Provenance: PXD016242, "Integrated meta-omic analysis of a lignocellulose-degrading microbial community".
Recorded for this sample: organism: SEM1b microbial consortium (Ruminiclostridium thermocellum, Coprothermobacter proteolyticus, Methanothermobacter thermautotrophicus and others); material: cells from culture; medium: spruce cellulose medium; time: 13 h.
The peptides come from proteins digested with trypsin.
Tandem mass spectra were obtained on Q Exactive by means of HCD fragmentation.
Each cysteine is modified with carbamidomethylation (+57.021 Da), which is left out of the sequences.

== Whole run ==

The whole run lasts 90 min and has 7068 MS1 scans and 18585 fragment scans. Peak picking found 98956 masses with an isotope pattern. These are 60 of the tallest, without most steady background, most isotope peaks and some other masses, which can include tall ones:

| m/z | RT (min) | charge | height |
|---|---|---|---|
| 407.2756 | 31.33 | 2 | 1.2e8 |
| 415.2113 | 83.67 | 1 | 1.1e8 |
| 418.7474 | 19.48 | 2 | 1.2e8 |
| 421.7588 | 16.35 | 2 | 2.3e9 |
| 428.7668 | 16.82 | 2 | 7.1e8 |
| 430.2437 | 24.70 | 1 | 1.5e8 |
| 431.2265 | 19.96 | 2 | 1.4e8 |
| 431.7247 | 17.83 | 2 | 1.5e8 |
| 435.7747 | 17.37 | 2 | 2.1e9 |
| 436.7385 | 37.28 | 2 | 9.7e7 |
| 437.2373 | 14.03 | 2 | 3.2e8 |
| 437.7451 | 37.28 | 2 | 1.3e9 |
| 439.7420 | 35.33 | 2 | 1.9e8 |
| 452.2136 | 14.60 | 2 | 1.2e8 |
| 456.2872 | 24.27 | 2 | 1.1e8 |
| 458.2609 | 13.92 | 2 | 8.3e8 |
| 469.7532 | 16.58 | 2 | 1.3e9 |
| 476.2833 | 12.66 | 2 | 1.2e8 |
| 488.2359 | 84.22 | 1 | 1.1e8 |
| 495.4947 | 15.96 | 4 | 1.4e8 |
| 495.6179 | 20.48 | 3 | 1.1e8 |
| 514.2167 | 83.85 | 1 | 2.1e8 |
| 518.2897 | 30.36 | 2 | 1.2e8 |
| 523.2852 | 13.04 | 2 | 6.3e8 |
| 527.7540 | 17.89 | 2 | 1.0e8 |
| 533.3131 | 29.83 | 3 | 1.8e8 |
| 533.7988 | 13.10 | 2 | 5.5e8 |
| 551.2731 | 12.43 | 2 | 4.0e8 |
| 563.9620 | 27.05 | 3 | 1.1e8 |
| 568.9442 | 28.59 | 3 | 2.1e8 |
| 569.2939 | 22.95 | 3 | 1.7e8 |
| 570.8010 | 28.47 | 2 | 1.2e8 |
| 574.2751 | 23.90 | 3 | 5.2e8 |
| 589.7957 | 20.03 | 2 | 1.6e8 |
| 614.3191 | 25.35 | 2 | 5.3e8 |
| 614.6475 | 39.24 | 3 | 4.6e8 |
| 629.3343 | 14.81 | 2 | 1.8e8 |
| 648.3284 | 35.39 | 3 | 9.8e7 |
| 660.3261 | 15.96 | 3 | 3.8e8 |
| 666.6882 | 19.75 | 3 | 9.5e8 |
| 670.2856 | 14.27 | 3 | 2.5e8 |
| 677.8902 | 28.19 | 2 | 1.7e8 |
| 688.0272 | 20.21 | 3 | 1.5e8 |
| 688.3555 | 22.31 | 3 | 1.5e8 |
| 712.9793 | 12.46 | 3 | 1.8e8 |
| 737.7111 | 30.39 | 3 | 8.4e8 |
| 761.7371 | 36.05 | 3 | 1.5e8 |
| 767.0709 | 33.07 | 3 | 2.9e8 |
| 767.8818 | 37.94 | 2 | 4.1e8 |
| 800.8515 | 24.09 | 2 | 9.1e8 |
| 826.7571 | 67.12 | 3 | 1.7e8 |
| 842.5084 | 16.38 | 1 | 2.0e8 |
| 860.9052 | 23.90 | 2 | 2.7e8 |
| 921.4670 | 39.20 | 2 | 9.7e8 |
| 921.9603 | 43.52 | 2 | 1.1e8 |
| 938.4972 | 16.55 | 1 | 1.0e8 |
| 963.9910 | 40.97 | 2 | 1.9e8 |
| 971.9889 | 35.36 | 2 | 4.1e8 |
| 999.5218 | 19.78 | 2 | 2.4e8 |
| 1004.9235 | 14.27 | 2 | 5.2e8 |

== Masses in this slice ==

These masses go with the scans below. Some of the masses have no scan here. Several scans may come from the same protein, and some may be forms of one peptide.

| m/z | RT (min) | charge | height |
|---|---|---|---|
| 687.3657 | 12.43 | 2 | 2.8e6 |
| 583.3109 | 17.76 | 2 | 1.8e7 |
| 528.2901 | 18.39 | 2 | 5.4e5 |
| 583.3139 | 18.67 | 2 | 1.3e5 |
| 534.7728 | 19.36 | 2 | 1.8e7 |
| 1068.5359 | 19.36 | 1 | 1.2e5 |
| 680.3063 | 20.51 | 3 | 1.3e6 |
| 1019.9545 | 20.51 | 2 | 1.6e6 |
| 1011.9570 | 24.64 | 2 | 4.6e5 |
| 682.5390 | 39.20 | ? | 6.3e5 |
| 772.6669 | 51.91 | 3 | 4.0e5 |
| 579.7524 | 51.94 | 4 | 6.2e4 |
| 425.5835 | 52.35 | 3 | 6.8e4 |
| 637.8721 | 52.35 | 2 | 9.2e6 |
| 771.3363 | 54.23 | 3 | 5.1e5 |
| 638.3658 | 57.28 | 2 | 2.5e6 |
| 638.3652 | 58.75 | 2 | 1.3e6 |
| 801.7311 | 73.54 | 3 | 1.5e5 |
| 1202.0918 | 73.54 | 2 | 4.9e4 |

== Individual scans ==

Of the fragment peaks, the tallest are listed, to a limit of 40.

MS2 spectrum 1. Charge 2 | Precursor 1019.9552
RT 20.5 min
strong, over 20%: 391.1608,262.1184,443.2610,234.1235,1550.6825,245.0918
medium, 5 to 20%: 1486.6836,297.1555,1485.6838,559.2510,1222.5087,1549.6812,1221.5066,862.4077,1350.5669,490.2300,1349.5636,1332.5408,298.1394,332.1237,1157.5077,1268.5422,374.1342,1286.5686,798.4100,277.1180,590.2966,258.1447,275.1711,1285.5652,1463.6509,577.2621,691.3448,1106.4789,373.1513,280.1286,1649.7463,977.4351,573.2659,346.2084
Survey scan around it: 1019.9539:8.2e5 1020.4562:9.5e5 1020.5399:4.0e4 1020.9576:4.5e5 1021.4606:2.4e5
Fragment annotation: 275.1711 -> y2 +QK, 346.2084 -> y3 +A, 443.2610 -> y4 +P, 590.2966 -> y5 +M(ox), 691.3448 -> y6 +T, 862.4077 -> y8 +GN, 977.4351 -> y9 +D, 1106.4789 -> y10 +E, 1221.5066 -> y11 +D, 1349.5636 -> y12 +Q, 1549.6812 -> y14 +SI, 262.1184 -> b2 +NF, 391.1608 -> b3 +E, 490.2300 -> b4 +V, 577.2621 -> b5 +S, 258.1447 -> y2-NH3, 573.2659 -> y5-NH3, 798.4100 -> y8-CH4SO, 1157.5077 -> y11-CH4SO, 1285.5652 -> y12-CH4SO, 1332.5408 -> y12-NH3, 1485.6838 -> y14-CH4SO, 245.0918 -> b2-NH3, 373.1513 -> b3-H2O, 374.1342 -> b3-NH3, 559.2510 -> b5-H2O, 234.1235 -> a2, 277.1180 -> int. FE, 297.1555 -> int. PAQ, 1222.5087 -> y11 isotope, 1286.5686 -> y12-CH4SO isotope, 1350.5669 -> y12 isotope, 1486.6836 -> y14-CH4SO isotope, 1550.6825 -> y14 isotope
Interpretation: NFEVSIQDEDGNTM(ox)PAQK
Confidence in the match: 99%
Also possible: none found
Source protein: Uncharacterized protein (Cthe_1837, A3DGH9, Acetivibrio thermocellus)

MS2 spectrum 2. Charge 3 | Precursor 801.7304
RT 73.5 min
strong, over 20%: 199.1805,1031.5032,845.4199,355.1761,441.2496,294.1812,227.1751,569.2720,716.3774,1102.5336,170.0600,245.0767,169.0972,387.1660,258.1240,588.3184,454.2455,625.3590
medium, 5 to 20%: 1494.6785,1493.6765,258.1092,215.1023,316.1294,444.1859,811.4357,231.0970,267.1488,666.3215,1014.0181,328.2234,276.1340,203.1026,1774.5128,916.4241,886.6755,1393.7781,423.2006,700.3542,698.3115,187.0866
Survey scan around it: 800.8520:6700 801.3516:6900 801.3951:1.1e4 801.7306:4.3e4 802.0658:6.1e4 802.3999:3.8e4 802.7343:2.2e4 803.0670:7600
Fragment annotation: 294.1812 -> y2 +FK, 441.2496 -> y3 +F, 588.3184 -> y4 +F, 716.3774 -> y5 +Q, 845.4199 -> y6 +E, 1031.5032 -> y7 +W, 1102.5336 -> y8 +A, 1493.6765 -> y11 +DEF, 227.1751 -> b2 +LI, 328.2234 -> b3 +T, 625.3590 -> b6 +EPA, 811.4357 -> b7 +W, 916.4241 -> y14-H2O++, 199.1805 -> a2, 169.0972 -> int. PA, 203.1026 -> int. TE-CO, 215.1023 -> int. VD, 231.0970 -> int. TE, 245.0767 -> int. DE, 258.1092 -> int. EQ, 258.1240 -> int. AW, 276.1340 -> int. QF, 316.1294 -> int. WE, 355.1761 -> int. PAW, 387.1660 -> int. AWE, 423.2006 -> int. QFF, 444.1859 -> int. WEQ, 454.2455 -> int. PAWV, 569.2720 -> int. PAWVD, 698.3115 -> int. PAWVDE, 1494.6785 -> y11 isotope
Interpretation: LITEPAWVDEFAWEQFFFK
Confidence in the match: 99%
Also possible: none found
Source protein: Uncharacterized protein (Cthe_1837, A3DGH9, Acetivibrio thermocellus)

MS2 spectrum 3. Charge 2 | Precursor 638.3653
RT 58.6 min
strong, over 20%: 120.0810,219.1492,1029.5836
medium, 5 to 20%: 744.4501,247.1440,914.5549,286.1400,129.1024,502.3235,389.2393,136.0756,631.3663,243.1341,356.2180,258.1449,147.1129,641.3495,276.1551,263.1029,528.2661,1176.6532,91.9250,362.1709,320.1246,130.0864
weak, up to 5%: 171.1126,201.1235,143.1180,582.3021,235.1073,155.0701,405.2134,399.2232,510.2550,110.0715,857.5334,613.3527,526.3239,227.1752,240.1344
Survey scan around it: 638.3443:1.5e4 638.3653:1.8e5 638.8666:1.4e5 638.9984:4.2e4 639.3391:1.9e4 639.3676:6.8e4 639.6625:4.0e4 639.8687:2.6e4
Fragment annotation: 147.1129 -> y1 +K, 276.1551 -> y2 +E, 389.2393 -> y3 +L, 502.3235 -> y4 +L, 631.3663 -> y5 +E, 744.4501 -> y6 +L, 857.5334 -> y7 +L, 914.5549 -> y8 +G, 1029.5836 -> y9 +N(deam), 1176.6532 -> y10 +F, 247.1440 -> b2 +VF, 362.1709 -> b3 +N(deam), 129.1024 -> y1-H2O, 130.0864 -> y1-NH3, 258.1449 -> y2-H2O, 613.3527 -> y5-H2O, 219.1492 -> a2, 143.1180 -> int. GL-CO, 171.1126 -> int. GL, 227.1752 -> int. LL, 235.1073 -> int. FN(deam)-CO, 243.1341 -> int. LE, 263.1029 -> int. FN(deam), 286.1400 -> int. N(deam)GL, 320.1246 -> int. FN(deam)G, 356.2180 -> int. LLE, 399.2232 -> int. N(deam)GLL, 120.0810 -> imm F
Interpretation: VFN(deam)GLLELLEK
Confidence in the match: 99%
Also possible: none found
Source protein: Uncharacterized protein (Cthe_1837, A3DGH9, Acetivibrio thermocellus)

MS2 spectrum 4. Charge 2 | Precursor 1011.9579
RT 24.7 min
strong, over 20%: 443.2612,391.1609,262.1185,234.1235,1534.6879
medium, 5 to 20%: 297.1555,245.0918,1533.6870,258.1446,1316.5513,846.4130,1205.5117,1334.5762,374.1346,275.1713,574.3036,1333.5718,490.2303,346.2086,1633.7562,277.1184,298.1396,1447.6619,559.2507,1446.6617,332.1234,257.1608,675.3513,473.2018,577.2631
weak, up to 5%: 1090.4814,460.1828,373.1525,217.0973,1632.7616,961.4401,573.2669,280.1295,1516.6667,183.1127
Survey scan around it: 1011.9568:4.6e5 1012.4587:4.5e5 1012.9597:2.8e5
Against scan 1, the neutral mass is about 15.99 Da lighter. The peaks in common include that scan's b2, b3, b4, b5, y2, y3 and y4. Moved by the same mass: that scan's y5 to 574.3036, y6 to 675.3513, y8 to 846.4130, y9 to 961.4401, y10 to 1090.4814.
Fragment annotation: 275.1713 -> y2 +QK, 346.2086 -> y3 +A, 443.2612 -> y4 +P, 574.3036 -> y5 +M, 675.3513 -> y6 +T, 846.4130 -> y8 +GN, 961.4401 -> y9 +D, 1090.4814 -> y10 +E, 1205.5117 -> y11 +D, 1333.5718 -> y12 +Q, 1446.6617 -> y13 +I, 1533.6870 -> y14 +S, 1632.7616 -> y15 +V, 262.1185 -> b2 +NF, 391.1609 -> b3 +E, 490.2303 -> b4 +V, 577.2631 -> b5 +S, 257.1608 -> y2-H2O, 258.1446 -> y2-NH3, 1316.5513 -> y12-NH3, 1516.6667 -> y14-NH3, 245.0918 -> b2-NH3, 373.1525 -> b3-H2O, 374.1346 -> b3-NH3, 473.2018 -> b4-NH3, 559.2507 -> b5-H2O, 234.1235 -> a2, 277.1184 -> int. FE, 297.1555 -> int. PAQ, 1334.5762 -> y12 isotope, 1447.6619 -> y13 isotope, 1534.6879 -> y14 isotope, 1633.7562 -> y15 isotope
Interpretation: NFEVSIQDEDGNTMPAQK
Confidence in the match: 99%
Also possible: none found
Source protein: Uncharacterized protein (Cthe_1837, A3DGH9, Acetivibrio thermocellus)

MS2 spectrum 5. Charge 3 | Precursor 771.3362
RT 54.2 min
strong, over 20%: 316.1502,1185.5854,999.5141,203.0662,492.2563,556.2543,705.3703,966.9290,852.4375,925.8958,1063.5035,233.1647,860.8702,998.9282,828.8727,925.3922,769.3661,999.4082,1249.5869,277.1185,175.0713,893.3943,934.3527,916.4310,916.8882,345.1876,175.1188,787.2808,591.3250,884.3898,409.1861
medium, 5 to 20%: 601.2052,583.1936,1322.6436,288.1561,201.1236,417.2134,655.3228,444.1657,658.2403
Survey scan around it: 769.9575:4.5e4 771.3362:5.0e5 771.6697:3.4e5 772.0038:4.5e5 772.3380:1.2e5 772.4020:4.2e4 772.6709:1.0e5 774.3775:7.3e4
Fragment annotation: 175.1188 -> y1 +R, 409.1861 -> y3 +SM(ox), 556.2543 -> y4 +F, 655.3228 -> y5 +V, 769.3661 -> y6 +N, 916.4310 -> y7 +F, 1063.5035 -> y8 +F, 1249.5869 -> y9 +W, 860.8702 -> y13++, 925.3922 -> y14++ +E, 998.9282 -> y15++ +F, 203.0662 -> b2 +SD, 316.1502 -> b3 +L, 345.1876 -> y3-CH4SO, 492.2563 -> y4-CH4SO, 591.3250 -> y5-CH4SO, 705.3703 -> y6-CH4SO, 852.4375 -> y7-CH4SO, 1185.5854 -> y9-CH4SO, 1322.6436 -> y10-CH4SO, 828.8727 -> y13-CH4SO++, 893.3943 -> y14-CH4SO++, 966.9290 -> y15-CH4SO++, 175.0713 -> a2, 288.1561 -> a3, 277.1185 -> int. FE, 925.8958 -> y14++ isotope
Interpretation: SDLFESCSHWFFNVFSM(ox)R
Confidence in the match: 99%
Also possible: none found
Source protein: Uncharacterized protein (Cthe_1837, A3DGH9, Acetivibrio thermocellus)

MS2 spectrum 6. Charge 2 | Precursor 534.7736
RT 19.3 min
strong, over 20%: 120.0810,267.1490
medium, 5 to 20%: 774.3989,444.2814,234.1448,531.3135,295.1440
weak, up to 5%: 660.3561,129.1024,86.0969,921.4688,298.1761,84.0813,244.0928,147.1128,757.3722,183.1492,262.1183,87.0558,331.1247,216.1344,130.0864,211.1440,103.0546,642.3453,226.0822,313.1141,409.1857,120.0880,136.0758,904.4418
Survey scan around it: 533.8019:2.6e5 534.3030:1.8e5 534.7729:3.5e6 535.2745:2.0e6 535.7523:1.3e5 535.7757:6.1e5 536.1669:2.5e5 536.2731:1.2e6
Fragment annotation: 147.1128 -> y1 +K, 234.1448 -> y2 +S, 444.2814 -> y4 +PI, 531.3135 -> y5 +S, 660.3561 -> y6 +E, 774.3989 -> y7 +N, 921.4688 -> y8 +F, 295.1440 -> b2 +FF, 409.1857 -> b3 +N, 129.1024 -> y1-H2O, 130.0864 -> y1-NH3, 216.1344 -> y2-H2O, 642.3453 -> y6-H2O, 757.3722 -> y7-NH3, 904.4418 -> y8-NH3, 267.1490 -> a2, 183.1492 -> int. PI-CO, 211.1440 -> int. PI, 226.0822 -> int. NE-H2O, 244.0928 -> int. NE, 262.1183 -> int. FN, 298.1761 -> int. SPI, 313.1141 -> int. NES-H2O, 331.1247 -> int. NES, 84.0813 -> imm K-NH3, 86.0969 -> imm L/I, 87.0558 -> imm N, 120.0810 -> imm F
Interpretation: FFNESPISK
Confidence in the match: 99%
Also possible: none found
Source protein: Uncharacterized protein (Cthe_1837, A3DGH9, Acetivibrio thermocellus)

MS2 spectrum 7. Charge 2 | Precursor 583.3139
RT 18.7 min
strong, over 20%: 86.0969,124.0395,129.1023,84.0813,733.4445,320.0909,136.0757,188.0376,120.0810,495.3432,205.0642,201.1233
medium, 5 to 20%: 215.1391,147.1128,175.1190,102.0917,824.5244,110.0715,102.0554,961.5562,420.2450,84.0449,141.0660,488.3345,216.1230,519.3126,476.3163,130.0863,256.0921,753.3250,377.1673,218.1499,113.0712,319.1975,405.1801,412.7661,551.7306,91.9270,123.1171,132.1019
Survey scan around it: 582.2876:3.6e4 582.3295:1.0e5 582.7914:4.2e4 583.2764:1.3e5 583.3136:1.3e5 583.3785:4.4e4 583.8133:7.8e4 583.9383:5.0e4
Fragment annotation: 147.1128 -> y1 +K, 218.1499 -> y2 +A, 319.1975 -> y3 +T, 420.2450 -> y4 +T, 519.3126 -> y5 +V, 733.4445 -> y7 +TL, 961.5562 -> y9 +DI, 205.0642 -> b2 +GM(ox), 320.0909 -> b3 +D, 129.1023 -> y1-H2O, 130.0863 -> y1-NH3, 201.1233 -> y2-NH3, 141.0660 -> b2-CH4SO, 256.0921 -> b3-CH4SO, 84.0813 -> imm K-NH3, 86.0969 -> imm L/I
Interpretation: GM(ox)DITLVTTAK
Confidence in the match: 75%
Also possible: none found

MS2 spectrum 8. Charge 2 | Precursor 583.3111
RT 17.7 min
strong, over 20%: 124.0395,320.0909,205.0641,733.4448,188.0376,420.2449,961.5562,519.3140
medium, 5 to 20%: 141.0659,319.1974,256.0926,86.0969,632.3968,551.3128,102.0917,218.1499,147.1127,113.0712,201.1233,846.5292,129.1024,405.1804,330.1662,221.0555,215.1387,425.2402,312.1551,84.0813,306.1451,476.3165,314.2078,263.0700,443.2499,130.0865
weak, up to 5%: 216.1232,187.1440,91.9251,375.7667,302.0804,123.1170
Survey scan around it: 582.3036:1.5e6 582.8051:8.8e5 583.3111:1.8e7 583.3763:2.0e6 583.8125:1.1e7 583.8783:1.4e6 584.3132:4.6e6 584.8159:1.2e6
Fragment annotation: 147.1127 -> y1 +K, 218.1499 -> y2 +A, 319.1974 -> y3 +T, 420.2449 -> y4 +T, 519.3140 -> y5 +V, 632.3968 -> y6 +L, 733.4448 -> y7 +T, 846.5292 -> y8 +I, 961.5562 -> y9 +D, 205.0641 -> b2 +GM(ox), 320.0909 -> b3 +D, 129.1024 -> y1-H2O, 130.0865 -> y1-NH3, 201.1233 -> y2-NH3, 141.0659 -> b2-CH4SO, 256.0926 -> b3-CH4SO, 302.0804 -> b3-H2O, 551.3128 -> p-CH4SO++, 187.1440 -> int. IT-CO, 215.1387 -> int. IT, 263.0700 -> int. M(ox)D, 312.1551 -> int. DIT-H2O, 314.2078 -> int. TLV, 330.1662 -> int. DIT, 443.2499 -> int. DITL, 84.0813 -> imm K-NH3, 86.0969 -> imm L/I
Interpretation: GM(ox)DITLVTTAK
Confidence in the match: 75%
Also possible: none found

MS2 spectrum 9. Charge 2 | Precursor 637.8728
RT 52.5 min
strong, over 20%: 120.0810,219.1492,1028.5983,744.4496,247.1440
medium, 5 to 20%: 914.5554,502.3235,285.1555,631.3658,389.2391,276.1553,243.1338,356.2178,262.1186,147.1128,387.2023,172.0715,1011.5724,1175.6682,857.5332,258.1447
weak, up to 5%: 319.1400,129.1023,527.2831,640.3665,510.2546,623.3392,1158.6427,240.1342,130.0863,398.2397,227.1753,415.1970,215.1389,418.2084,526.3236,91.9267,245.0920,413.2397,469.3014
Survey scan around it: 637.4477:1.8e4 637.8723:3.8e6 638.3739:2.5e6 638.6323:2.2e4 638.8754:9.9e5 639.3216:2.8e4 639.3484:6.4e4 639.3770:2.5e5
Against scan 3, the neutral mass is about 0.99 Da lighter. The peaks in common include that scan's y1, y2, y3, y4, y5, y6, y7 and y8. Shifted by that mass: scan 3's y9 to 1028.5983, y10 to 1175.6682.
Fragment annotation: 147.1128 -> y1 +K, 276.1553 -> y2 +E, 389.2391 -> y3 +L, 502.3235 -> y4 +L, 631.3658 -> y5 +E, 744.4496 -> y6 +L, 857.5332 -> y7 +L, 914.5554 -> y8 +G, 1028.5983 -> y9 +N, 1175.6682 -> y10 +F, 247.1440 -> b2 +VF, 418.2084 -> b4 +NG, 129.1023 -> y1-H2O, 130.0863 -> y1-NH3, 258.1447 -> y2-H2O, 1011.5724 -> y9-NH3, 1158.6427 -> y10-NH3, 219.1492 -> a2, 172.0715 -> int. NG, 215.1389 -> int. LE-CO, 227.1753 -> int. LL, 243.1338 -> int. LE, 262.1186 -> int. FN, 285.1555 -> int. NGL, 319.1400 -> int. FNG, 356.2178 -> int. LLE, 398.2397 -> int. NGLL, 413.2397 -> int. GLLE, 469.3014 -> int. LLEL, 120.0810 -> imm F
Interpretation: VFNGLLELLEK
Confidence in the match: 99%
Also possible: none found
Source protein: Uncharacterized protein (Cthe_1837, A3DGH9, Acetivibrio thermocellus)

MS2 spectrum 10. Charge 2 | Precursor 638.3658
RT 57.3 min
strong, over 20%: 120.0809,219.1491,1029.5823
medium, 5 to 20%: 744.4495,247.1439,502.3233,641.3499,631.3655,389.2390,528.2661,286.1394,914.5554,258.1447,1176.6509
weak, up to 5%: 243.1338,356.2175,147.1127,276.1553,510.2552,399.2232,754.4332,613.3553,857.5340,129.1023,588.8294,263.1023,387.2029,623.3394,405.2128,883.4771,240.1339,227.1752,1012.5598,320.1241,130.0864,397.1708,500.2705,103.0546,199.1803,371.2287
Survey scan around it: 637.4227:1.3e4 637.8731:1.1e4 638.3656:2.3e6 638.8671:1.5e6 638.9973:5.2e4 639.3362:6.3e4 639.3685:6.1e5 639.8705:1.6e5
Same precursor as scan 3. Shared peaks include that scan's y3, y4, y5, y6, y7, y8, y9 and y10.
Fragment annotation: 147.1127 -> y1 +K, 276.1553 -> y2 +E, 389.2390 -> y3 +L, 502.3233 -> y4 +L, 631.3655 -> y5 +E, 744.4495 -> y6 +L, 857.5340 -> y7 +L, 914.5554 -> y8 +G, 1029.5823 -> y9 +N(deam), 1176.6509 -> y10 +F, 588.8294 -> y10++, 247.1439 -> b2 +VF, 129.1023 -> y1-H2O, 130.0864 -> y1-NH3, 258.1447 -> y2-H2O, 371.2287 -> y3-H2O, 613.3553 -> y5-H2O, 1012.5598 -> y9-NH3, 219.1491 -> a2, 199.1803 -> int. LL-CO, 227.1752 -> int. LL, 243.1338 -> int. LE, 263.1023 -> int. FN(deam), 286.1394 -> int. N(deam)GL, 320.1241 -> int. FN(deam)G, 356.2175 -> int. LLE, 399.2232 -> int. N(deam)GLL, 120.0809 -> imm F
Interpretation: VFN(deam)GLLELLEK
Confidence in the match: 99%
Also possible: none found
Source protein: Uncharacterized protein (Cthe_1837, A3DGH9, Acetivibrio thermocellus)

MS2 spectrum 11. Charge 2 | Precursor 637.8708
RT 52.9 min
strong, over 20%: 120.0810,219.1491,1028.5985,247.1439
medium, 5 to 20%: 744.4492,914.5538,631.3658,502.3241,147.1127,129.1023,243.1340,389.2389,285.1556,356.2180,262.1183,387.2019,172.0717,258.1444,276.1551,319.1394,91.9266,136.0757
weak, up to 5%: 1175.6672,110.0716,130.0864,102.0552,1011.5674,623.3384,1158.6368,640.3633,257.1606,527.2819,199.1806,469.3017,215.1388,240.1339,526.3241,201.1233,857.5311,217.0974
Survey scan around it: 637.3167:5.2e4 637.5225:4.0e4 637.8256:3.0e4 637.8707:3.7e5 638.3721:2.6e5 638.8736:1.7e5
Same precursor as scan 9 and at about the same time. Recurring here: scan 9's y3, y4, y5, y6, y7, y8, y9 and y10.
Fragment annotation: 147.1127 -> y1 +K, 276.1551 -> y2 +E, 389.2389 -> y3 +L, 502.3241 -> y4 +L, 631.3658 -> y5 +E, 744.4492 -> y6 +L, 857.5311 -> y7 +L, 914.5538 -> y8 +G, 1028.5985 -> y9 +N, 1175.6672 -> y10 +F, 247.1439 -> b2 +VF, 129.1023 -> y1-H2O, 130.0864 -> y1-NH3, 258.1444 -> y2-H2O, 1011.5674 -> y9-NH3, 1158.6368 -> y10-NH3, 219.1491 -> a2, 172.0717 -> int. NG, 215.1388 -> int. LE-CO, 243.1340 -> int. LE, 262.1183 -> int. FN, 285.1556 -> int. NGL, 319.1394 -> int. FNG, 356.2180 -> int. LLE, 469.3017 -> int. LLEL, 102.0552 -> imm E, 120.0810 -> imm F
Interpretation: VFNGLLELLEK
Confidence in the match: 99%
Also possible: none found
Source protein: Uncharacterized protein (Cthe_1837, A3DGH9, Acetivibrio thermocellus)

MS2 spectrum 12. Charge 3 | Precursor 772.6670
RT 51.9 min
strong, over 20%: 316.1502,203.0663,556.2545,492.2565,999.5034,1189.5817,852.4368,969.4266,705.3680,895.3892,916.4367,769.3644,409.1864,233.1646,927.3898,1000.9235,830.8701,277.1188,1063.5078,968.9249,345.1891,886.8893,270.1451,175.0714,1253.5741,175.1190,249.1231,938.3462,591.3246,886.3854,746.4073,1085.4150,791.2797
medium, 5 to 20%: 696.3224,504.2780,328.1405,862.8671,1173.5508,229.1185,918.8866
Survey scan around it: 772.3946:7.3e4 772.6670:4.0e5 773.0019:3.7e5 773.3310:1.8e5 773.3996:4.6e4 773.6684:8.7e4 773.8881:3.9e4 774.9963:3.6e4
Relative to scan 5, the neutral mass is about 3.99 Da heavier. Shared peaks include that scan's b2, b3, y1, y3, y4, y6, y7 and y8. Shifted by that mass, divided by the ion's charge: scan 5's y9 to 1253.5741, y13++ to 862.8671, y14++ to 927.3898, y15++ to 1000.9235.
Fragment annotation: 175.1190 -> y1 +R, 409.1864 -> y3 +SM(ox), 556.2545 -> y4 +F, 769.3644 -> y6 +NV, 916.4367 -> y7 +F, 1063.5078 -> y8 +F, 1253.5741 -> y9 +W(kyn), 862.8671 -> y13++, 927.3898 -> y14++ +E, 1000.9235 -> y15++ +F, 203.0663 -> b2 +SD, 316.1502 -> b3 +L, 345.1891 -> y3-CH4SO, 492.2565 -> y4-CH4SO, 591.3246 -> y5-CH4SO, 705.3680 -> y6-CH4SO, 852.4368 -> y7-CH4SO, 999.5034 -> y8-CH4SO, 1189.5817 -> y9-CH4SO, 830.8701 -> y13-CH4SO++, 895.3892 -> y14-CH4SO++, 968.9249 -> y15-CH4SO++, 175.0714 -> a2, 229.1185 -> int. DL, 249.1231 -> int. FE-CO, 277.1188 -> int. FE, 328.1405 -> int. HW(kyn), 969.4266 -> y15-CH4SO++ isotope
Interpretation: SDLFESCSHW(kyn)FFNVFSM(ox)R
Confidence in the match: 90%
Also possible: none found
Source protein: Uncharacterized protein (Cthe_1837, A3DGH9, Acetivibrio thermocellus)

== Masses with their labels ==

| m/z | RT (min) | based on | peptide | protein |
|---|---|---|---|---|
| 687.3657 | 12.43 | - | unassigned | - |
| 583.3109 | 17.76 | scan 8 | GM(ox)DITLVTTAK (uncertain) | - |
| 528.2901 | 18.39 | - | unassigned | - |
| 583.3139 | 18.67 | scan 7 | GM(ox)DITLVTTAK (uncertain) | - |
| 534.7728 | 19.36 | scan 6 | FFNESPISK | Uncharacterized protein (A3DGH9) |
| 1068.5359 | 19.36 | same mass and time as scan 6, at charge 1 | FFNESPISK | Uncharacterized protein (A3DGH9) |
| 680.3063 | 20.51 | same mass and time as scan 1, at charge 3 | NFEVSIQDEDGNTM(ox)PAQK | Uncharacterized protein (A3DGH9) |
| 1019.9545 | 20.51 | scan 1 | NFEVSIQDEDGNTM(ox)PAQK | Uncharacterized protein (A3DGH9) |
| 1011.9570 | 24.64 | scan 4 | NFEVSIQDEDGNTMPAQK | Uncharacterized protein (A3DGH9) |
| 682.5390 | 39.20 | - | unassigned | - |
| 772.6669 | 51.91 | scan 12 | SDLFESCSHW(kyn)FFNVFSM(ox)R | Uncharacterized protein (A3DGH9) |
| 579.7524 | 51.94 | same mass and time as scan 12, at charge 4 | SDLFESCSHW(kyn)FFNVFSM(ox)R | Uncharacterized protein (A3DGH9) |
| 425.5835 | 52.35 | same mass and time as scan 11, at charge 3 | VFNGLLELLEK | Uncharacterized protein (A3DGH9) |
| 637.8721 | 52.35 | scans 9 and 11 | VFNGLLELLEK | Uncharacterized protein (A3DGH9) |
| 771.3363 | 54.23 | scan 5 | SDLFESCSHWFFNVFSM(ox)R | Uncharacterized protein (A3DGH9) |
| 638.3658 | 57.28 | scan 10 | VFN(deam)GLLELLEK | Uncharacterized protein (A3DGH9) |
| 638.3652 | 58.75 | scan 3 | VFN(deam)GLLELLEK | Uncharacterized protein (A3DGH9) |
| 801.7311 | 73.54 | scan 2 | LITEPAWVDEFAWEQFFFK | Uncharacterized protein (A3DGH9) |
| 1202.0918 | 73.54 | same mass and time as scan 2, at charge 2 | LITEPAWVDEFAWEQFFFK | Uncharacterized protein (A3DGH9) |

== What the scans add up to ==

- Scans 1, 2, 3, 4, 5, 6, 9, 10, 11 and 12: 5 peptides of Uncharacterized protein (Cthe_1837, A3DGH9, Acetivibrio thermocellus). These scans cover residues 49-57, 73-108, 115-125 and 137-155 of its 169 residues.